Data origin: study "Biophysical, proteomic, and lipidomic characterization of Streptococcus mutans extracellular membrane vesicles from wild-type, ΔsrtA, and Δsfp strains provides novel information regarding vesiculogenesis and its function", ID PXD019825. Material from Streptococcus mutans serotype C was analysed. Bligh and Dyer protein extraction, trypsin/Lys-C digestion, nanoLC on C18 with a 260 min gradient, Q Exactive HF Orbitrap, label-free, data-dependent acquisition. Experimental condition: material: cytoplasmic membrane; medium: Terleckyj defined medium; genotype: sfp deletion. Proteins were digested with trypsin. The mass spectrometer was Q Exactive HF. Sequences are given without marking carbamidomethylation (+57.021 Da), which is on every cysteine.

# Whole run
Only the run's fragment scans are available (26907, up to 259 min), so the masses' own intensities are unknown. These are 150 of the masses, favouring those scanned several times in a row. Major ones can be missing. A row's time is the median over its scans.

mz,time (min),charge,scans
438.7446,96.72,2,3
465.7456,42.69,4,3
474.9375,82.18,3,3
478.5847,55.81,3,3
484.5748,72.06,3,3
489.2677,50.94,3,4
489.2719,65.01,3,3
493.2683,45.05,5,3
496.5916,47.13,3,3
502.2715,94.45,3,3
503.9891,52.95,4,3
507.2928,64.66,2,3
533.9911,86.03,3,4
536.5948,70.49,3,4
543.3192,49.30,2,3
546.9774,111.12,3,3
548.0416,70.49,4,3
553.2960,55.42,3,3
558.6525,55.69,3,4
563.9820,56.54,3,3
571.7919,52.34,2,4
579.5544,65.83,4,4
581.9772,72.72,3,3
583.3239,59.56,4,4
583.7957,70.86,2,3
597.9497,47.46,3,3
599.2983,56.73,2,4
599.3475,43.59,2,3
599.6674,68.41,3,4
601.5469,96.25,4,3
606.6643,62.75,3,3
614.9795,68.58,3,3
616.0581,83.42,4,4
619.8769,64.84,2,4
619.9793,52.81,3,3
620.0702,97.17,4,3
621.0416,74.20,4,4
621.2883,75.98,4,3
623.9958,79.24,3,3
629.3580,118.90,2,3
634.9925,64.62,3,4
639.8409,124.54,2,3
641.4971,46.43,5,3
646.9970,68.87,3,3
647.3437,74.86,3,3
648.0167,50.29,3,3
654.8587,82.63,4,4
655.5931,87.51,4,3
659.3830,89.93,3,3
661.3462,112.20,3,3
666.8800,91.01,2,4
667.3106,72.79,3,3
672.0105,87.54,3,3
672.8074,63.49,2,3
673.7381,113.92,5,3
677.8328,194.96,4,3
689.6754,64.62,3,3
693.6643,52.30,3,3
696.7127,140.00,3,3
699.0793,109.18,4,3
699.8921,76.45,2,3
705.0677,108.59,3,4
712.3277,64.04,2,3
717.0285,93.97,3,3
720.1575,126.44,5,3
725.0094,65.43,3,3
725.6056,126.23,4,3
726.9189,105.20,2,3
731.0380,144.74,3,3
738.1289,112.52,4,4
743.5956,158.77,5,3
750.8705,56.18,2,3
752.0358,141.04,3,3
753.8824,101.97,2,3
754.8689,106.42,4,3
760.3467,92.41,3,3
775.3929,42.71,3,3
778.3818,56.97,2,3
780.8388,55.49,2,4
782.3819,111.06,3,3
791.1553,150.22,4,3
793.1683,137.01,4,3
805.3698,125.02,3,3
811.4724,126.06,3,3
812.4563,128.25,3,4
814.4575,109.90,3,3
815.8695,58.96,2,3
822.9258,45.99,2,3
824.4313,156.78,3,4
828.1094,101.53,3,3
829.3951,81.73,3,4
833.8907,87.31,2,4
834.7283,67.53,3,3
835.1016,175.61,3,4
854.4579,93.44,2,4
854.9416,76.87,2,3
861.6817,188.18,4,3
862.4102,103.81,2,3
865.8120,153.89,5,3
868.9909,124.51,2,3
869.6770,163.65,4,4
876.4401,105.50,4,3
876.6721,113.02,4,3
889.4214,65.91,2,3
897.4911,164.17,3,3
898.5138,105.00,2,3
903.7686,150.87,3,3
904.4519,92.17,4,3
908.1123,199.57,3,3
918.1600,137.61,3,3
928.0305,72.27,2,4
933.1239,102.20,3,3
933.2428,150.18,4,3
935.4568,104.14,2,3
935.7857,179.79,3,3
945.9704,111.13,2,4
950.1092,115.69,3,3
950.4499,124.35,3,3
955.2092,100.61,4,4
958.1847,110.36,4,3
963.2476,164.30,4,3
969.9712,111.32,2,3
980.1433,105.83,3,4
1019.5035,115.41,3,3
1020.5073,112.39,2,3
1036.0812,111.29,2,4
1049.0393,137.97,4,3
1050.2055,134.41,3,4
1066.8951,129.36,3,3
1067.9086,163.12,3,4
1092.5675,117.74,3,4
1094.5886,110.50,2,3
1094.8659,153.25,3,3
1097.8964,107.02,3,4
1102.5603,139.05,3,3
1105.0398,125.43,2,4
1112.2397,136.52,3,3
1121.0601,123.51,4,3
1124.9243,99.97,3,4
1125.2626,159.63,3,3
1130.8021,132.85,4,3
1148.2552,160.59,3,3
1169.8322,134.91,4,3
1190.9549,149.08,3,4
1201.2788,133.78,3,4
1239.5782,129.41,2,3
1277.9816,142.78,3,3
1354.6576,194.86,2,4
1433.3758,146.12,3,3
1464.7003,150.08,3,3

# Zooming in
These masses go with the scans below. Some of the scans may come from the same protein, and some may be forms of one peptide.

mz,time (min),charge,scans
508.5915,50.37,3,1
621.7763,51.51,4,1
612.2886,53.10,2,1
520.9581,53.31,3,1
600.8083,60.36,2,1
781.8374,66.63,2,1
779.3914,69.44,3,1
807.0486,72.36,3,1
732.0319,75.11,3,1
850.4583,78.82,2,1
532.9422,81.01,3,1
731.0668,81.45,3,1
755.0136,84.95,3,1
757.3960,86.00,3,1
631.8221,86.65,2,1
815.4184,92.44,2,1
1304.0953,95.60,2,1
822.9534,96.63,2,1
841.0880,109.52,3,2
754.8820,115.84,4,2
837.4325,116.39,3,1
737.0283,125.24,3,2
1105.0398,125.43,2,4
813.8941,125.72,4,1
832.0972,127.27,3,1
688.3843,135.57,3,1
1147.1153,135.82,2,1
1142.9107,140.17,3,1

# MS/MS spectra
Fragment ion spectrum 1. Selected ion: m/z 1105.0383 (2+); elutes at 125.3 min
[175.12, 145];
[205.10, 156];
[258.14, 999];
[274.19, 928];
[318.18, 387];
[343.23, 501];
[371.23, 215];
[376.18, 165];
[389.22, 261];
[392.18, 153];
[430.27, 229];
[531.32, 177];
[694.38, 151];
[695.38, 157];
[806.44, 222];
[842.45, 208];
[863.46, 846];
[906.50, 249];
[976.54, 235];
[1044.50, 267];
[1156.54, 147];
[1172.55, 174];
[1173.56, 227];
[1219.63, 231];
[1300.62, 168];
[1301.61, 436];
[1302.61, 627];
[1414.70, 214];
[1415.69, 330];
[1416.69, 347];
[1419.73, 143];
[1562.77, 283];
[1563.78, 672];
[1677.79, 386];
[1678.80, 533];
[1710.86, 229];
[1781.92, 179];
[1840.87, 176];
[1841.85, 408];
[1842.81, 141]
Fragment annotation: 343.23 y3, 430.27 y4, 531.32 y5, 694.38 y6, 1300.62 y11, 258.14 b3, 371.23 b4, 1678.80 b14, 376.18 int. DFI, 392.18 int. LYD
Peptide call: SGLLYDFIEQSDFYTSPVK (fairly confident, 90%)
Source protein: Phosphoserine aminotransferase (serC, Q8DSV3)

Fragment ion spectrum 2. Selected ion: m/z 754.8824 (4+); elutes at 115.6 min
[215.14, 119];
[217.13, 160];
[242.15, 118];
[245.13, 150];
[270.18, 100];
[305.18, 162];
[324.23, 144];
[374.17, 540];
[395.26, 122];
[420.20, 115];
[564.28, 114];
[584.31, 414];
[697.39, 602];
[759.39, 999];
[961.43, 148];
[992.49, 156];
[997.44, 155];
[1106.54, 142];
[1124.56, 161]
Fragment annotation: 305.18 y3, 420.20 y4, 759.39 y7, 1124.56 y10, 961.43 y17^2, 215.14 b2, 1106.54 y10-18, 217.13 int. PF-28, 245.13 int. PF, 324.23 int. PIL, 374.17 int. PFE, 584.31 int. PFEPI, 697.39 int. PFEPIL
Peptide call: TIPFEPILLASSEETTYDHIPEIDSAK (tentative, 60%)
Source protein: Phosphoserine aminotransferase (serC, Q8DSV3), if the peptide is right

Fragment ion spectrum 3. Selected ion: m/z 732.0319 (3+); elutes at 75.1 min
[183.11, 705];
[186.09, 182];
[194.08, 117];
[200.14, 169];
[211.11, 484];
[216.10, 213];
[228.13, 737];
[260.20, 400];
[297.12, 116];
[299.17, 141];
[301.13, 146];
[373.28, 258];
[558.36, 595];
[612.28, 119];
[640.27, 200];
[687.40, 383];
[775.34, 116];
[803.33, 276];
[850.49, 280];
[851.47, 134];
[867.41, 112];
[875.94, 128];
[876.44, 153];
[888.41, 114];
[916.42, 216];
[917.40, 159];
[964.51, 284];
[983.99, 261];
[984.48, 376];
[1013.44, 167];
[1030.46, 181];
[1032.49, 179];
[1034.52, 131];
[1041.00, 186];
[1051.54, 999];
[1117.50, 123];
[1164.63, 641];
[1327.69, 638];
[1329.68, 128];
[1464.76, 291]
Fragment annotation: 260.20 y2, 373.28 y3, 558.36 y5, 687.40 y6, 964.51 y8, 1051.54 y9, 1164.63 y10, 1327.69 y11, 1464.76 y12, 875.94 y15^2, 983.99 y17^2, 1041.00 y18^2, 228.13 b2, 867.41 b8, 1030.46 b9, 1034.52 y9-17, 1032.49 y18-17^2, 211.11 b2-17, 1013.44 b9-17, 200.14 a2, 186.09 int. GQ, 216.10 int. NT, 299.17 int. GQL, 301.13 int. HY, 876.44 y15^2+i
Peptide call: LNTDNTAHYISNYEGQLLK (confident, 99%)
Source protein: Aminopeptidase (pepN, Q8DU26)

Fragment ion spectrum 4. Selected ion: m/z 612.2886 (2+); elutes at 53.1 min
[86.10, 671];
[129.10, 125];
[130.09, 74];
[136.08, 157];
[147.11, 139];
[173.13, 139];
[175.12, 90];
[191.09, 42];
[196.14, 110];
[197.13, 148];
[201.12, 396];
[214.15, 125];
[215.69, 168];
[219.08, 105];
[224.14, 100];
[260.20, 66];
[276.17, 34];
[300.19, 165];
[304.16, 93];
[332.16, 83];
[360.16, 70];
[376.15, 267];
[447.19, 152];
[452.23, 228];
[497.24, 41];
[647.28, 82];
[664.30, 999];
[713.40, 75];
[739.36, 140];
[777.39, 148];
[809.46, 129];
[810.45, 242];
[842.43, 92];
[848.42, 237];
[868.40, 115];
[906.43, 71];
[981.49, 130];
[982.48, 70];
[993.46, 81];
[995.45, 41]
Fragment annotation: 175.12 y1, 452.23 y3, 664.30 y5, 777.39 y6, 848.42 y7, 995.45 y8, 376.15 b3, 447.19 b4, 647.28 y5-17, 201.12 a2, 191.09 int. M(ox)A-28, 219.08 int. M(ox)A, 332.16 int. LM(ox)A, 86.10 imm. L/I, 136.08 imm. Y
Peptide call: DLM(ox)AIPDNYR (confident, 99%)
Source protein: Phosphoserine aminotransferase (serC, Q8DSV3)

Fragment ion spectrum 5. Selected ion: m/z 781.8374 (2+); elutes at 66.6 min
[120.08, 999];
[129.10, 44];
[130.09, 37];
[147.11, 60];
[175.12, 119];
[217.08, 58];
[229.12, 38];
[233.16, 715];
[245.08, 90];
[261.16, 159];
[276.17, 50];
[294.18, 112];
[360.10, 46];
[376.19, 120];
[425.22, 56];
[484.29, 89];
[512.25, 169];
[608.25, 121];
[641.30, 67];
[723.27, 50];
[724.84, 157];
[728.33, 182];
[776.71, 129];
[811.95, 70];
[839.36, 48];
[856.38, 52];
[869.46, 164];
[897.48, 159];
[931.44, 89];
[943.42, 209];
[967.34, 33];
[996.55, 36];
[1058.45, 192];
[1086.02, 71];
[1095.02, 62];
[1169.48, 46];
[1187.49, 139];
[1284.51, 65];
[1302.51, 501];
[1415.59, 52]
Fragment annotation: 147.11 y1, 294.18 y2, 425.22 y3, 512.25 y4, 641.30 y5, 728.33 y6, 856.38 y7, 943.42 y8, 1058.45 y9, 1187.49 y10, 1302.51 y11, 1415.59 y12, 261.16 b2, 376.19 b3, 129.10 y1-18, 130.09 y1-17, 839.36 y7-17, 1169.48 y10-18, 1284.51 y11-18, 233.16 a2, 217.08 int. SE, 229.12 int. LD, 245.08 int. DE, 360.10 int. DED, 120.08 imm. F
Peptide call: FLDEDSQSESMFK (confident, 99%)
Source protein: Aminopeptidase (pepN, Q8DU26)

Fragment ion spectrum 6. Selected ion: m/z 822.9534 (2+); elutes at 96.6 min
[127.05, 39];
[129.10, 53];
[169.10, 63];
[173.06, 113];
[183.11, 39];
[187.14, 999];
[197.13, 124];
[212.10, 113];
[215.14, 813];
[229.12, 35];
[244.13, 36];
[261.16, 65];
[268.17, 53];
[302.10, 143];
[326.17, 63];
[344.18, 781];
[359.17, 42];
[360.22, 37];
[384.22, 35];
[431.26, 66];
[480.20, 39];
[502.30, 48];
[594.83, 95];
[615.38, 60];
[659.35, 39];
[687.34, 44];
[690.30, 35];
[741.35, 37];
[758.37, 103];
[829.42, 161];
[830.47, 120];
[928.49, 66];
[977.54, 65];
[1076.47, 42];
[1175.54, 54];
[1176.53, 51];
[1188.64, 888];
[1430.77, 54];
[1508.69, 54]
Fragment annotation: 261.16 y2, 360.22 y3, 431.26 y4, 502.30 y5, 615.38 y6, 830.47 y8, 977.54 y9, 1188.64 y11, 594.83 y11^2, 1430.77 y13, 215.14 b2, 344.18 b3, 129.10 y1-18, 244.13 y2-17, 197.13 b2-18, 326.17 b3-18, 187.14 a2, 212.10 int. PN, 359.17 int. PNF, 384.22 int. QLAA, 687.34 int. PNFSQL
Peptide call: TIEIPNFSQLAAVNK (confident, 99%)
Source protein: Aminopeptidase (pepN, Q8DU26)

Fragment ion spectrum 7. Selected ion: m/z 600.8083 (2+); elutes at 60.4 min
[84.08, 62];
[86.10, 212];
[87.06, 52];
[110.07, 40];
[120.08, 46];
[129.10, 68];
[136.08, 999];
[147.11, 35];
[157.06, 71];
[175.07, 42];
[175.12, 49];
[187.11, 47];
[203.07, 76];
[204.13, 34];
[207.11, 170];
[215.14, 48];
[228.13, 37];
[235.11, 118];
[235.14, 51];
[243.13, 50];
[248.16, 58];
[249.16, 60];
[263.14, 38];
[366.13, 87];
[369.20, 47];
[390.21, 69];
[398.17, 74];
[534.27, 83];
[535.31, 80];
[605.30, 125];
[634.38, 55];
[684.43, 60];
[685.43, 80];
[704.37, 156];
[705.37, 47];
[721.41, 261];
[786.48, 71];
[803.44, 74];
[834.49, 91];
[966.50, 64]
Fragment annotation: 147.11 y1, 204.13 y2, 390.21 y3, 534.27 y5, 605.30 y6, 704.37 y7, 803.44 y8, 966.50 y9, 235.11 b2, 398.17 b3, 129.10 y1-18, 187.11 y2-17, 207.11 a2, 228.13 int. VAG, 235.14 int. YV-28, 263.14 int. YV, 84.08 imm. K-17, 136.08 imm. Y
Peptide call: AYYVVAGSWGK (confident, 99%)
Source protein: Phosphoserine aminotransferase (serC, Q8DSV3)

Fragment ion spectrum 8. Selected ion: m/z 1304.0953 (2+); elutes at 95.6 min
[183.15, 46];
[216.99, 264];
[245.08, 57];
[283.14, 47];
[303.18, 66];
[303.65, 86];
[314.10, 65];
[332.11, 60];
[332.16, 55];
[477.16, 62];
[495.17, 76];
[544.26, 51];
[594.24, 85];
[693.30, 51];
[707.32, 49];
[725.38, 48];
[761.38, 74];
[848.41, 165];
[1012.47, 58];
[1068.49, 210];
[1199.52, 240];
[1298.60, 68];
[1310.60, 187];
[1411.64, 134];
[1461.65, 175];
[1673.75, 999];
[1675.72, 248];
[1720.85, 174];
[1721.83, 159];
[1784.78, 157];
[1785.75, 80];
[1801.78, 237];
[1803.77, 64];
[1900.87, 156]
Fragment annotation: 303.18 y2, 761.38 y6, 848.41 y7, 1068.49 y9, 1199.52 y10, 1298.60 y11, 1461.65 y12, 1673.75 y14, 1801.78 y15, 1900.87 y16, 544.26 b5, 707.32 b6, 1784.78 y15-17, 245.08 int. DE, 314.10 int. DES-18, 332.11 int. DES, 495.17 int. DESY
Peptide call: VIDESYVQPDYVMGYSLSEEQR (confident, 99%)
Source protein: DUF1002 domain-containing protein (A0A0E4G1E9)

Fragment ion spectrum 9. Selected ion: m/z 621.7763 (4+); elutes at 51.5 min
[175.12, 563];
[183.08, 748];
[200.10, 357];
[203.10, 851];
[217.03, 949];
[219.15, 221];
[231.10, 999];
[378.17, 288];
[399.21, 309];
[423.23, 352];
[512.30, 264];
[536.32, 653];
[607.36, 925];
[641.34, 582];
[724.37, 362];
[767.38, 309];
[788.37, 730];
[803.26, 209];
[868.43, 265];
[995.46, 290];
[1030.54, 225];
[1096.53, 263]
Fragment annotation: 175.12 y1, 399.21 y3, 512.30 y4, 641.34 y5, 788.37 y6, 200.10 b2, 724.37 y6-64, 183.08 b2-17, 378.17 int. TEF
Peptide call: AQTEFLDYNHSGM(ox)SVM(ox)ELSHR (fairly confident, 90%)
Source protein: Phosphoserine aminotransferase (serC, Q8DSV3)

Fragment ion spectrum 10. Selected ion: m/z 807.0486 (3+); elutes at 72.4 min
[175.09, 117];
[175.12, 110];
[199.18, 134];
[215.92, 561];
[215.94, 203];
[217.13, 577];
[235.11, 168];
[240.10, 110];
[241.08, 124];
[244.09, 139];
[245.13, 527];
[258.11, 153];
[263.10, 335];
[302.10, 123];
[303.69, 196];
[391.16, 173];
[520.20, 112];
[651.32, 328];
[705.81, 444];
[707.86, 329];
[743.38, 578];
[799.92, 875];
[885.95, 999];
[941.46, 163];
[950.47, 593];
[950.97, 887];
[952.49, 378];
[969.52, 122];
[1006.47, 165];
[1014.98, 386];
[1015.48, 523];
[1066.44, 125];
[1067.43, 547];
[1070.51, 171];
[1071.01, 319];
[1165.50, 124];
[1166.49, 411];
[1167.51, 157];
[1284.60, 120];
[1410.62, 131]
Fragment annotation: 175.12 y1, 969.52 y8, 651.32 y11^2, 707.86 y12^2, 743.38 y13^2, 799.92 y14^2, 885.95 y16^2, 950.47 y17^2, 1014.98 y18^2, 263.10 b2, 391.16 b3, 520.20 b4, 952.49 y8-17, 1284.60 y11-17, 941.46 y17-18^2, 1006.47 y18-17^2, 1070.51 y19-17^2, 235.11 a2, 240.10 int. QE-18, 244.09 int. DQ, 258.11 int. QE, 302.10 int. EGD, 950.97 y17^2+i, 1015.48 y18^2+i, 1071.01 y19-17^2+i
Peptide call: FDQEEGDIALSNMPEINANRR (confident, 99%)
Source protein: Aminopeptidase (pepN, Q8DU26)

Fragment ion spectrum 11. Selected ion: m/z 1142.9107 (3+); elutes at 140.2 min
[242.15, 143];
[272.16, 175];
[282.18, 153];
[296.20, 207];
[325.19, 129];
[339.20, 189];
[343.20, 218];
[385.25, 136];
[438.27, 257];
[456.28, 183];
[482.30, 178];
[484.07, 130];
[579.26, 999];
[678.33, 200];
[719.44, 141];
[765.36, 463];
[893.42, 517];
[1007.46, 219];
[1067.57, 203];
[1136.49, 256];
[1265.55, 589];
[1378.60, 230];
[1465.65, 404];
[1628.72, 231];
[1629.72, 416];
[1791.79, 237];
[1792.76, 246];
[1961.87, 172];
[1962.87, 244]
Fragment annotation: 579.26 y5, 678.33 y6, 765.36 y7, 893.42 y9, 1007.46 y10, 1136.49 y11, 1265.55 y12, 1465.65 y14, 1628.72 y15, 1791.79 y16, 1961.87 y18, 385.25 b4, 456.28 b5, 296.20 b3-18, 438.27 b5-18, 719.44 b8-18, 242.15 int. VAA, 272.16 int. TVA, 282.18 int. API, 339.20 int. VAAP, 482.30 int. PIAVT, 1629.72 y15+i, 1962.87 y18+i
Peptide call: ITVAAPIAVTGESALAGIYYSLEENGASVSEESK (fairly confident, 90%)
Source protein: DUF1002 domain-containing protein (A0A0E4G1E9)

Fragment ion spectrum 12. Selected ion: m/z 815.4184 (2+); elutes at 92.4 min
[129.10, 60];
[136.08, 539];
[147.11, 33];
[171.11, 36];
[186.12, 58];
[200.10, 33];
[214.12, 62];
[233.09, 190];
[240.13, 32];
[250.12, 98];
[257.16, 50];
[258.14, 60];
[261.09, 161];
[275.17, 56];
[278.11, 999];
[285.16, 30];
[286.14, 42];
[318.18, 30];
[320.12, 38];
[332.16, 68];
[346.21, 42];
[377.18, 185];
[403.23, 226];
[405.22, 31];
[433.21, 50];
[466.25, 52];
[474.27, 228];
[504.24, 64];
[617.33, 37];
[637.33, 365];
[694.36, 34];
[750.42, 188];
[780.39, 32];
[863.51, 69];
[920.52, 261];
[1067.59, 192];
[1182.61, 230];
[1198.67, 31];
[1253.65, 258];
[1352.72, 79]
Fragment annotation: 147.11 y1, 275.17 y2, 346.21 y3, 403.23 y4, 474.27 y5, 637.33 y6, 750.42 y7, 920.52 y9, 1067.59 y10, 1182.61 y11, 1253.65 y12, 1352.72 y13, 278.11 b2, 377.18 b3, 129.10 y1-18, 257.16 y2-18, 258.14 y2-17, 261.09 b2-17, 250.12 a2, 171.11 int. VA, 186.12 int. NV-28, 200.10 int. AQ, 214.12 int. NV, 285.16 int. NVA, 286.14 int. VAD, 318.18 int. FGL, 320.12 int. DFG, 405.22 int. IYAG, 433.21 int. VADF, 136.08 imm. Y
Peptide call: YNVADFGLIYAGAQK (confident, 99%)
Source protein: Phosphoserine aminotransferase (serC, Q8DSV3)

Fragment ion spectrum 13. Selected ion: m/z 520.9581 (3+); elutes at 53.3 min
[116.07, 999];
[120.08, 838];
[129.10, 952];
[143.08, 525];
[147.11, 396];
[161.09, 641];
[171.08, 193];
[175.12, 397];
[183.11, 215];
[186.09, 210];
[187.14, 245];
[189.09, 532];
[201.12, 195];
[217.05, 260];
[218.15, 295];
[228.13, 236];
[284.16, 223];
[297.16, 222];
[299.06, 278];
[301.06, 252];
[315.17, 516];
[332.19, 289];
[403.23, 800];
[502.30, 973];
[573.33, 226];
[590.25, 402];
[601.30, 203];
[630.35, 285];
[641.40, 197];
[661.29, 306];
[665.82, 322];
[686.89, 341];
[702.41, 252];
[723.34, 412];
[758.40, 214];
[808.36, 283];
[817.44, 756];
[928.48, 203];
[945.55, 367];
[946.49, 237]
Fragment annotation: 147.11 y1, 218.15 y2, 332.19 y3, 403.23 y4, 502.30 y5, 702.41 y7, 817.44 y8, 945.55 y9, 573.33 y11^2, 630.35 y12^2, 686.89 y13^2, 189.09 b2, 946.49 b9, 129.10 y1-18, 201.12 y2-17, 315.17 y3-17, 171.08 b2-18, 284.16 b3-18, 928.48 b9-18, 161.09 a2, 186.09 int. AN, 228.13 int. LN
Peptide call: STLNSLKDSIVANAK (confident, 99%)
Source protein: DUF1002 domain-containing protein (A0A0E4G1E9)

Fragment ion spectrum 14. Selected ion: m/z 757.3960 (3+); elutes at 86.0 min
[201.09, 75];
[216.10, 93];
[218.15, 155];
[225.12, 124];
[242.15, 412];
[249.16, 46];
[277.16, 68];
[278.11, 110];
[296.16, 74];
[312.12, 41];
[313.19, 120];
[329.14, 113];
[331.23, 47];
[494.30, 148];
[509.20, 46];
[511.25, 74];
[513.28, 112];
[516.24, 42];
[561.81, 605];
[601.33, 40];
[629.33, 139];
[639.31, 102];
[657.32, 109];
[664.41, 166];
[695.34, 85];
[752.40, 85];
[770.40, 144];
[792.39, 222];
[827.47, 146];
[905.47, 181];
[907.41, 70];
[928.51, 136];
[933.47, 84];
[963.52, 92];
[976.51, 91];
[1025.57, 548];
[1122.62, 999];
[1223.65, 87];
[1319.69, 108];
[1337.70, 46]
Fragment annotation: 218.15 y2, 331.23 y3, 494.30 y4, 664.41 y6, 827.47 y7, 928.51 y8, 1025.57 y9, 513.28 y9^2, 1122.62 y10, 561.81 y10^2, 1337.70 y12, 242.15 b2, 313.19 b3, 657.32 b7, 770.40 b8, 933.47 b9, 1319.69 y12-18, 225.12 b2-17, 296.16 b3-17, 639.31 b7-18, 752.40 b8-18, 629.33 a7, 905.47 a9, 201.09 int. AE, 216.10 int. NT, 249.16 int. LY-28, 277.16 int. LY, 278.11 int. YN, 329.14 int. QAE, 516.24 int. PPTYG, 695.34 int. PTYGIY
Peptide call: IQAEAGSLYNTPPTYGIYIAK (confident, 99%)
Source protein: Phosphoserine aminotransferase (serC, Q8DSV3)

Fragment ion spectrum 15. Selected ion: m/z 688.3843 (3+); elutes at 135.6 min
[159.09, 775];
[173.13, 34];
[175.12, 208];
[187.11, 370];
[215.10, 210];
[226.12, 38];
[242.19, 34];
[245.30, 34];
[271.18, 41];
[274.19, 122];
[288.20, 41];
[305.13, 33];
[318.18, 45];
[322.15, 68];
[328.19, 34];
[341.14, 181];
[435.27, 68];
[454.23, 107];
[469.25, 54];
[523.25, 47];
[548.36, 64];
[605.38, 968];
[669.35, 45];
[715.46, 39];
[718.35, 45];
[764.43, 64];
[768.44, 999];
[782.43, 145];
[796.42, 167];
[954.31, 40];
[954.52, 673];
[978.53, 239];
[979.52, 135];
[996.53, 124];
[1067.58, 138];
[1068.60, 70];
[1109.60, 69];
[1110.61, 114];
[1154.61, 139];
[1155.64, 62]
Fragment annotation: 175.12 y1, 288.20 y2, 435.27 y3, 548.36 y4, 605.38 y5, 768.44 y6, 954.52 y7, 215.10 b2, 328.19 b3, 796.42 b7, 996.53 b9, 271.18 y2-17, 469.25 y7-17^2, 978.53 b9-18, 979.52 b9-17, 187.11 a2, 226.12 int. PQ, 242.19 int. IK, 318.18 int. GLF, 341.14 int. PQD, 454.23 int. PQDL, 159.09 imm. W
Peptide call: DVIKPQDLSLWYGLFLR (confident, 99%)
Source protein: Aminopeptidase (pepN, Q8DU26)

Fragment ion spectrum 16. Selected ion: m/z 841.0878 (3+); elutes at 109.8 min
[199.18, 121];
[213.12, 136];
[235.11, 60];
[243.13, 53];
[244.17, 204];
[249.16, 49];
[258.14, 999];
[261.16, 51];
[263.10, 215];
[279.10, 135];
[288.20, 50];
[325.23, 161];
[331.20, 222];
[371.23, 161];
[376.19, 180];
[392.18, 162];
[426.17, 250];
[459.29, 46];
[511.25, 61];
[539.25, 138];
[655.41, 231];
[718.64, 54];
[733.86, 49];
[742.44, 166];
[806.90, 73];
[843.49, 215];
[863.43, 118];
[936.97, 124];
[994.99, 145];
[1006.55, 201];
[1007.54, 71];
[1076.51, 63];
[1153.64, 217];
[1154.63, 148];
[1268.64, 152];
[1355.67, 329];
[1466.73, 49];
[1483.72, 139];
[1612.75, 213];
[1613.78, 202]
Relative to scan 1, the neutral mass is about 312.18 Da heavier. The peaks in common include that scan's b3 and b4. Moved by the same mass: scan 1's y3 to 655.41 (y6 here), y4 to 742.44 (y7 here), y5 to 843.49 (y8 here), y6 to 1006.55 (y9 here).
Fragment annotation: 244.17 y2, 331.20 y3, 459.29 y4, 655.41 y6, 742.44 y7, 843.49 y8, 1006.55 y9, 1153.64 y10, 1268.64 y11, 1355.67 y12, 1483.72 y13, 806.90 y14^2, 863.43 y15^2, 936.97 y16^2, 258.14 b3, 371.23 b4, 1466.73 y13-17, 733.86 y13-17^2, 235.11 int. DF-28, 243.13 int. IE, 261.16 int. FI, 263.10 int. DF, 279.10 int. YD, 376.19 int. DFI, 392.18 int. LYD, 426.17 int. YDF, 539.25 int. LYDF
Peptide call: SGLLYDFIEQSDFYTSPVKSPK (confident, 99%)
Source protein: Phosphoserine aminotransferase (serC, Q8DSV3)

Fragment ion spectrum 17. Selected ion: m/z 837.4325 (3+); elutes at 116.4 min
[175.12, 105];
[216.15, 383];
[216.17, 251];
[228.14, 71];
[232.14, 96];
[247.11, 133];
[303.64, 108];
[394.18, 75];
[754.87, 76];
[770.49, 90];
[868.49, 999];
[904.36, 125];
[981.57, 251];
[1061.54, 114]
Fragment annotation: 175.12 y1, 232.14 y2, 868.49 y8, 981.57 y9, 247.11 b2, 394.18 b3, 228.14 int. LN
Peptide call: VM(ox)FLQGGASLQFSM(ox)LPLNLAQGR (fairly confident, 90%)
Source protein: Phosphoserine aminotransferase (serC, Q8DSV3)

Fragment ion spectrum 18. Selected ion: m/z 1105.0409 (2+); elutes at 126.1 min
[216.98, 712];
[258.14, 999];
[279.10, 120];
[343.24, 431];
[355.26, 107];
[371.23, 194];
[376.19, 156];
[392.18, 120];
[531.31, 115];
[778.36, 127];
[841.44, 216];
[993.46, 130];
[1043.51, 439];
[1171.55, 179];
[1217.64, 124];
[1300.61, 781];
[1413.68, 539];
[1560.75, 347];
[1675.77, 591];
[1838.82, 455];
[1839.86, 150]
Same precursor as scan 1. Shared peaks include scan 1's b3, b4, y3, y5 and y11.
Fragment annotation: 343.24 y3, 531.31 y5, 841.44 y7, 1043.51 y9, 1171.55 y10, 1300.61 y11, 1413.68 y12, 1560.75 y13, 1675.77 y14, 1838.82 y15, 258.14 b3, 371.23 b4, 376.19 int. DFI, 392.18 int. LYD
Peptide call: SGLLYDFIEQSDFYTSPVK (confident, 99%)
Source protein: Phosphoserine aminotransferase (serC, Q8DSV3)

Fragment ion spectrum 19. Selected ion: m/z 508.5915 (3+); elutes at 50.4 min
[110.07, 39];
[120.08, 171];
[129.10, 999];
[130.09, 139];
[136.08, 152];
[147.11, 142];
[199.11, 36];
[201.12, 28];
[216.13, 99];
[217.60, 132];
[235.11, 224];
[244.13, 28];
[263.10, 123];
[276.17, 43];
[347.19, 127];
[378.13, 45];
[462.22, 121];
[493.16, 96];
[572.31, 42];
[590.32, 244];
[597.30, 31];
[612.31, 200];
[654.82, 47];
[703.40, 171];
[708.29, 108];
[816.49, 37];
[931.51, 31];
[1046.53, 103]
Fragment annotation: 147.11 y1, 347.19 y3, 462.22 y4, 590.32 y5, 703.40 y6, 816.49 y7, 931.51 y8, 597.30 y10^2, 654.82 y11^2, 216.13 b2, 708.29 b6, 129.10 y1-18, 130.09 y1-17, 572.31 y5-18, 199.11 b2-17, 235.11 int. DF-28, 244.13 int. KD, 263.10 int. DF, 378.13 int. DFD, 493.16 int. DFDD, 120.08 imm. F
Peptide call: SKDFDDIIKDAEK (confident, 99%)
Source protein: Phosphoserine aminotransferase (serC, Q8DSV3)

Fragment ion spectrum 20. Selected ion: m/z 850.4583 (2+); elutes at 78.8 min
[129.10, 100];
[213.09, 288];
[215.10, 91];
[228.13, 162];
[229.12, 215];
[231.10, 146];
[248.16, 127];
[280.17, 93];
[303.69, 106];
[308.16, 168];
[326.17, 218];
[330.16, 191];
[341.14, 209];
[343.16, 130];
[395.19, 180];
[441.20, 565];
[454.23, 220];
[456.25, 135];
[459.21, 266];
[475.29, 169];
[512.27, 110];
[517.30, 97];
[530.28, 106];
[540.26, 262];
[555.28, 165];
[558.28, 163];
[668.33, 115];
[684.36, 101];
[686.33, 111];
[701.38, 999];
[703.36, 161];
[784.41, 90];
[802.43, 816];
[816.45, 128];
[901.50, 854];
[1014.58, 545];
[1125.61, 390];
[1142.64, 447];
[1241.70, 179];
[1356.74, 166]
Fragment annotation: 248.16 y2, 475.29 y4, 701.38 y6, 802.43 y7, 901.50 y8, 1014.58 y9, 1142.64 y10, 1241.70 y11, 1356.74 y12, 231.10 b2, 459.21 b4, 558.28 b5, 686.33 b6, 129.10 y1-18, 684.36 y6-17, 784.41 y7-18, 1125.61 y10-17, 213.09 b2-18, 326.17 b3-18, 441.20 b4-18, 540.26 b5-18, 668.33 b6-18, 530.28 a5, 215.10 int. DV, 228.13 int. VQ, 229.12 int. LD, 330.16 int. TLD, 341.14 int. PEN, 343.16 int. DVQ, 454.23 int. PENI, 456.25 int. LDVQ, 555.28 int. PENIT
Peptide call: ETLDVQIVTPENITK (confident, 99%)
Source protein: DUF1002 domain-containing protein (A0A0E4G1E9)

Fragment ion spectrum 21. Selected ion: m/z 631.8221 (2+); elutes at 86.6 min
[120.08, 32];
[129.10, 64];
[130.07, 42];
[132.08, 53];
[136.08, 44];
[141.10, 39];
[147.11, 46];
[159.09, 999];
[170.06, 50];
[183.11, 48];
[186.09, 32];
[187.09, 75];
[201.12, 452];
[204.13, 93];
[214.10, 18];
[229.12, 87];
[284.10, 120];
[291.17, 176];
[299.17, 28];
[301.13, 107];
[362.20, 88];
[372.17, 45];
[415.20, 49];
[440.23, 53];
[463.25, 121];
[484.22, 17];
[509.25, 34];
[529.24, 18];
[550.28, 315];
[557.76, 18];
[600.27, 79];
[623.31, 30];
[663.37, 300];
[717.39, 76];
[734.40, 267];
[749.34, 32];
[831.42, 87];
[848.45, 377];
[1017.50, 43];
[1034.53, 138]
Fragment annotation: 147.11 y1, 204.13 y2, 291.17 y3, 362.20 y4, 463.25 y5, 550.28 y6, 663.37 y7, 734.40 y8, 848.45 y9, 1034.53 y10, 229.12 b2, 415.20 b3, 529.24 b4, 600.27 b5, 129.10 y1-18, 831.42 y9-17, 1017.50 y10-17, 509.25 y10-17^2, 201.12 a2, 623.31 parent-17^2, 186.09 int. NA, 299.17 int. NAL, 301.13 int. WN, 372.17 int. WNA, 159.09 imm. W
Peptide call: DLWNALSTASGK (confident, 99%)
Source protein: Aminopeptidase (pepN, Q8DU26)

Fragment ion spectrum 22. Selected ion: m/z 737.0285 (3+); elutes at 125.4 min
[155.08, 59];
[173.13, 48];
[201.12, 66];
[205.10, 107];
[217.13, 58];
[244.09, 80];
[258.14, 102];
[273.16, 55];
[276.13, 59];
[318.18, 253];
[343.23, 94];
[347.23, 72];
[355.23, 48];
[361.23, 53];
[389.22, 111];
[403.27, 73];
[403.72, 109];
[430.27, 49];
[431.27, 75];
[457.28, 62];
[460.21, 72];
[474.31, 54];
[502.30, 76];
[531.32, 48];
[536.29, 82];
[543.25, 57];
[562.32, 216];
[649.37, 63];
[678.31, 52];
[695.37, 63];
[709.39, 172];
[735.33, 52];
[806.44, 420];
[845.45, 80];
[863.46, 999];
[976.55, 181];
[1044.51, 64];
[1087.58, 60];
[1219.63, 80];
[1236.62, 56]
Same neutral mass as scan 1, in a different charge state and at about the same time. Recurring here: scan 1's b3, y3, y4 and y5.
Fragment annotation: 343.23 y3, 430.27 y4, 531.32 y5, 258.14 b3
Peptide call: SGLLYDFIEQSDFYTSPVK (tentative, 60%)
Source protein: Phosphoserine aminotransferase (serC, Q8DSV3), if the peptide is right

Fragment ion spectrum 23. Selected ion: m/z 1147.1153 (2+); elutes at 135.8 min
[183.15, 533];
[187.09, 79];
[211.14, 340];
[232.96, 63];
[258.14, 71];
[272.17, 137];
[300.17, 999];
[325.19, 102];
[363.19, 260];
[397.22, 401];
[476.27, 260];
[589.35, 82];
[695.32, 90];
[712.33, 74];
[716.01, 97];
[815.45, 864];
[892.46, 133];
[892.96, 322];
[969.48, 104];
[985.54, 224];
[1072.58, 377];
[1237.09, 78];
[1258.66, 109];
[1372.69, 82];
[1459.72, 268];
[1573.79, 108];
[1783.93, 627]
Fragment annotation: 363.19 y3, 476.27 y4, 589.35 y5, 815.45 y7, 985.54 y9, 1072.58 y10, 1258.66 y11, 1372.69 y12, 1459.72 y13, 1573.79 y14, 1783.93 y16, 892.46 y16^2, 300.17 b2, 397.22 b3, 258.14 y2-18, 272.17 a2, 183.15 int. PI-28, 211.14 int. PI, 325.19 int. PLN, 712.33 int. PLNSNW
Peptide call: LWPIPLNSNWSGLPEILSEK (confident, 99%)
Source protein: Aminopeptidase (pepN, Q8DU26)

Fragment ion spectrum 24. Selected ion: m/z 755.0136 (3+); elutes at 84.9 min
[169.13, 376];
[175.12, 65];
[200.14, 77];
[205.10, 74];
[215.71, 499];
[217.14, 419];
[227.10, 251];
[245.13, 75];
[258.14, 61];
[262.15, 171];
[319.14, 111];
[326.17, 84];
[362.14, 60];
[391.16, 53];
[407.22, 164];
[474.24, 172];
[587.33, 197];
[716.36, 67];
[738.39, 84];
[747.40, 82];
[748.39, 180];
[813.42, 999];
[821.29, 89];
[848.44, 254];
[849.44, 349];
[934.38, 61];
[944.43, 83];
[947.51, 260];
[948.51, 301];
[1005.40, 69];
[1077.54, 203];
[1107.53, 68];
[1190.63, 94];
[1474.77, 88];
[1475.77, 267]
Compared with scan 10, this peptide measures about 156.11 Da lighter. The peaks in common include that scan's b3 and y1. Moved by the same mass: that scan's y8 to 813.42 (y7 here).
Fragment annotation: 175.12 y1, 474.24 y4, 587.33 y5, 716.36 y6, 813.42 y7, 407.22 y7^2, 391.16 b3, 821.29 b7, 934.38 b8, 1005.40 b9
Peptide call: FDQEEGDIALSNMPEINANR (fairly confident, 90%)
Source protein: Aminopeptidase (pepN, Q8DU26)

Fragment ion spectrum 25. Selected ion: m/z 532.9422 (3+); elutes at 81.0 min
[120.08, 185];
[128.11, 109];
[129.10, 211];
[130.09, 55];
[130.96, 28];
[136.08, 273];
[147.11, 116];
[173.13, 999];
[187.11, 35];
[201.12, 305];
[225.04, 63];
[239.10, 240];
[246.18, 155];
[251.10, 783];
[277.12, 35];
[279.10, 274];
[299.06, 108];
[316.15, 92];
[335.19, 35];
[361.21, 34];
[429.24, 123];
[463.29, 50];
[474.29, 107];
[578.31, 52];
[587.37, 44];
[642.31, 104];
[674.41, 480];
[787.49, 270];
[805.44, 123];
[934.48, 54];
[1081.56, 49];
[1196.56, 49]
Fragment annotation: 147.11 y1, 335.19 y3, 463.29 y4, 578.31 y5, 805.44 y7, 934.48 y8, 1081.56 y9, 1196.56 y10, 642.31 y11^2, 201.12 b2, 129.10 y1-18, 130.09 y1-17, 173.13 a2, 316.15 int. LSD, 429.24 int. ILSD, 120.08 imm. F
Peptide call: SILSDFENLDKTSK (confident, 99%)
Source protein: Aminopeptidase (pepN, Q8DU26)

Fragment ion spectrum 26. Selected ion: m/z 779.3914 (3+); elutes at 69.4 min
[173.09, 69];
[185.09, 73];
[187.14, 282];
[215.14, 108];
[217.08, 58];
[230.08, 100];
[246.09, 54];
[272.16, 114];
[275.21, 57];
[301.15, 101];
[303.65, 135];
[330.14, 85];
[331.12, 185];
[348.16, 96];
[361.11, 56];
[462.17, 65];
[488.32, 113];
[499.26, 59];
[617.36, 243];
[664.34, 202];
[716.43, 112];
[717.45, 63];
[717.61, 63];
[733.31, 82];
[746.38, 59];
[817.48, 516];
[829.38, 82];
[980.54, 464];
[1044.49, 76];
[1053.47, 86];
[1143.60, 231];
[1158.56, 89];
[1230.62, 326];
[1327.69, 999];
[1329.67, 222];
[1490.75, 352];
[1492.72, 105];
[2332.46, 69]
Fragment annotation: 275.21 y2, 488.32 y4, 617.36 y5, 716.43 y6, 817.48 y7, 980.54 y8, 1143.60 y9, 1230.62 y10, 1327.69 y11, 664.34 y11^2, 1490.75 y12, 215.14 b2, 733.31 b7, 829.38 b8-17, 187.14 a2, 185.09 int. PS, 230.08 int. DN, 246.09 int. NM, 272.16 int. TGI, 331.12 int. TDN, 361.11 int. DNM
Peptide call: ITDNMTGIYPSYYTVENVKK (fairly confident, 90%)
Source protein: Aminopeptidase (pepN, Q8DU26)

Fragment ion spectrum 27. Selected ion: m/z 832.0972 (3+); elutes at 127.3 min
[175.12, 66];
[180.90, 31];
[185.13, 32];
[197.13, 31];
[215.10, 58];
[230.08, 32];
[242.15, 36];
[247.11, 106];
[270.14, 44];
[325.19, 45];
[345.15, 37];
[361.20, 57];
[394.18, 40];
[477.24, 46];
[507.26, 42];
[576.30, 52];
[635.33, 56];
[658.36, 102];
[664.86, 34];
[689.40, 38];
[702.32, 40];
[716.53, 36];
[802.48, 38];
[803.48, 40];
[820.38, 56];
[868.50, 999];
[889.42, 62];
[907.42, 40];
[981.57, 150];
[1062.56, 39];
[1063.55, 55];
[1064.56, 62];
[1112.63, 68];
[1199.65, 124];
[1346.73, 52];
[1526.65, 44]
Against scan 17, this peptide measures about 16.01 Da lighter. Recurring here: that scan's b2, b3, y1, y8 and y9.
Fragment annotation: 175.12 y1, 658.36 y6, 868.50 y8, 981.57 y9, 1112.63 y10, 1199.65 y11, 1346.73 y12, 247.11 b2, 394.18 b3, 507.26 b4, 635.33 b5, 907.42 b9, 664.86 y12-18^2, 889.42 b9-18, 185.13 int. LA, 242.15 int. LQ, 325.19 int. PLN
Peptide call: VM(ox)FLQGGASLQFSMLPLNLAQGR (fairly confident, 90%)
Source protein: Phosphoserine aminotransferase (serC, Q8DSV3)

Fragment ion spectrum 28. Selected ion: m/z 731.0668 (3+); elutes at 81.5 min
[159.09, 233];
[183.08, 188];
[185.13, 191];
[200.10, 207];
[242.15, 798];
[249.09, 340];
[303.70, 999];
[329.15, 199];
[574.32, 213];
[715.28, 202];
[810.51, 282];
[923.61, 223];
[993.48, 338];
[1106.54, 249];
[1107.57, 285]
Fragment annotation: 810.51 y7, 923.61 y8, 249.09 b2
Peptide call: M(ox)TIYNFSAGPAVLPKPVLEK (tentative, 60%)
Source protein: Phosphoserine aminotransferase (serC, Q8DSV3), if the peptide is right

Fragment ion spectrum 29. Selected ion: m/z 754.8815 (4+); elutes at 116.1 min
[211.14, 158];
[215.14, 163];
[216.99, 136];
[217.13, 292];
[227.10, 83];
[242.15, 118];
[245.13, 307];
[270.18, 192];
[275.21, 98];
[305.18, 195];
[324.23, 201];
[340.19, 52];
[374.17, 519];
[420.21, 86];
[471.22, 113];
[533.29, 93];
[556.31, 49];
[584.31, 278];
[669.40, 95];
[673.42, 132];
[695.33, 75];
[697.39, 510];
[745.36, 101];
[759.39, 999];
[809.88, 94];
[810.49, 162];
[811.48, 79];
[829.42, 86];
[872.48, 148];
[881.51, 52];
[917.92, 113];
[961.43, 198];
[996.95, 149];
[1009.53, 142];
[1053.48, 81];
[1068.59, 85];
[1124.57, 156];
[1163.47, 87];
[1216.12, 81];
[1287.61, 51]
Fragment annotation: 305.18 y3, 420.21 y4, 533.29 y5, 759.39 y7, 872.48 y8, 1009.53 y9, 1124.57 y10, 1287.61 y11, 745.36 y13^2, 809.88 y14^2, 917.92 y16^2, 961.43 y17^2, 996.95 y18^2, 1053.48 y19^2, 215.14 b2, 211.14 int. IP, 217.13 int. PF-28, 227.10 int. EP, 245.13 int. PF, 324.23 int. PIL, 340.19 int. EPI, 374.17 int. PFE, 471.22 int. PFEP, 584.31 int. PFEPI, 697.39 int. PFEPIL
Peptide call: TIPFEPILLASSEETTYDHIPEIDSAK (confident, 99%)
Source protein: Phosphoserine aminotransferase (serC, Q8DSV3)

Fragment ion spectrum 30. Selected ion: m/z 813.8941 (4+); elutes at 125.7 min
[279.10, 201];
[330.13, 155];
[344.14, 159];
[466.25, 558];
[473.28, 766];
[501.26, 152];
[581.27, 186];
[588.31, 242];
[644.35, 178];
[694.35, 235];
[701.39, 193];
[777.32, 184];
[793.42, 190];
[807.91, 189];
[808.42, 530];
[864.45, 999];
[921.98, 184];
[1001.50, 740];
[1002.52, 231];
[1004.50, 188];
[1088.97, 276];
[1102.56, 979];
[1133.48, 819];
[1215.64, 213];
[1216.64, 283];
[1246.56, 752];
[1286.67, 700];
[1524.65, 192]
Fragment annotation: none
Peptide call: no reliable match

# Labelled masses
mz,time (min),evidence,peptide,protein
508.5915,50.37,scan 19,SKDFDDIIKDAEK,serC
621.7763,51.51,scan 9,AQTEFLDYNHSGM(ox)SVM(ox)ELSHR,serC
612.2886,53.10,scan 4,DLM(ox)AIPDNYR,serC
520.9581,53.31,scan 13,STLNSLKDSIVANAK,DUF1002 domain-containing protein (A0A0E4G1E9)
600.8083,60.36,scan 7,AYYVVAGSWGK,serC
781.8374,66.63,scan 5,FLDEDSQSESMFK,pepN
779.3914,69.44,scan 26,ITDNMTGIYPSYYTVENVKK,pepN
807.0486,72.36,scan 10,FDQEEGDIALSNMPEINANRR,pepN
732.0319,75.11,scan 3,LNTDNTAHYISNYEGQLLK,pepN
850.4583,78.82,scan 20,ETLDVQIVTPENITK,DUF1002 domain-containing protein (A0A0E4G1E9)
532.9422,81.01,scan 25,SILSDFENLDKTSK,pepN
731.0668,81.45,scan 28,M(ox)TIYNFSAGPAVLPKPVLEK (uncertain),"serC, if the peptide is right"
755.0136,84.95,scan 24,FDQEEGDIALSNMPEINANR,pepN
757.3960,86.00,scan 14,IQAEAGSLYNTPPTYGIYIAK,serC
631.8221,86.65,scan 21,DLWNALSTASGK,pepN
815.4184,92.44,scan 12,YNVADFGLIYAGAQK,serC
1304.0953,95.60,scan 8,VIDESYVQPDYVMGYSLSEEQR,DUF1002 domain-containing protein (A0A0E4G1E9)
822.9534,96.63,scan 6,TIEIPNFSQLAAVNK,pepN
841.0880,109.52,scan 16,SGLLYDFIEQSDFYTSPVKSPK,serC
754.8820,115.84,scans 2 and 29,TIPFEPILLASSEETTYDHIPEIDSAK,serC
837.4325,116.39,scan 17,VM(ox)FLQGGASLQFSM(ox)LPLNLAQGR,serC
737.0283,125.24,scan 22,SGLLYDFIEQSDFYTSPVK (uncertain),"serC, if the peptide is right"
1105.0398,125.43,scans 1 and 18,SGLLYDFIEQSDFYTSPVK,serC
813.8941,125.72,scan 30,unlabelled,-
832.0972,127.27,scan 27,VM(ox)FLQGGASLQFSMLPLNLAQGR,serC
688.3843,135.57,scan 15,DVIKPQDLSLWYGLFLR,pepN
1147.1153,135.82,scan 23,LWPIPLNSNWSGLPEILSEK,pepN
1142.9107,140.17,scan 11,ITVAAPIAVTGESALAGIYYSLEENGASVSEESK,DUF1002 domain-containing protein (A0A0E4G1E9)

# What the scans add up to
- Scans 1, 4, 7, 9, 12, 14, 16, 17, 18, 19, 27 and 29: 10 peptides of Phosphoserine aminotransferase (serC, Q8DSV3). These scans cover residues 21-54, 58-90, 92-102, 114-140, 185-199, 230-250 and 273-294 of its 363 residues. Scans 2, 22 and 28 may belong here too.
- Scans 3, 5, 6, 10, 15, 21, 23, 24, 25 and 26: 10 peptides of Aminopeptidase (pepN, Q8DU26). These scans cover residues 94-113, 147-167, 418-429, 474-508, 515-547, 597-609 and 737-753 of its 849 residues.
- Scans 8, 11, 13 and 20: 4 peptides of DUF1002 domain-containing protein (A0A0E4G1E9). These scans cover residues 35-56, 108-122, 142-175 and 271-285 of its 324 residues.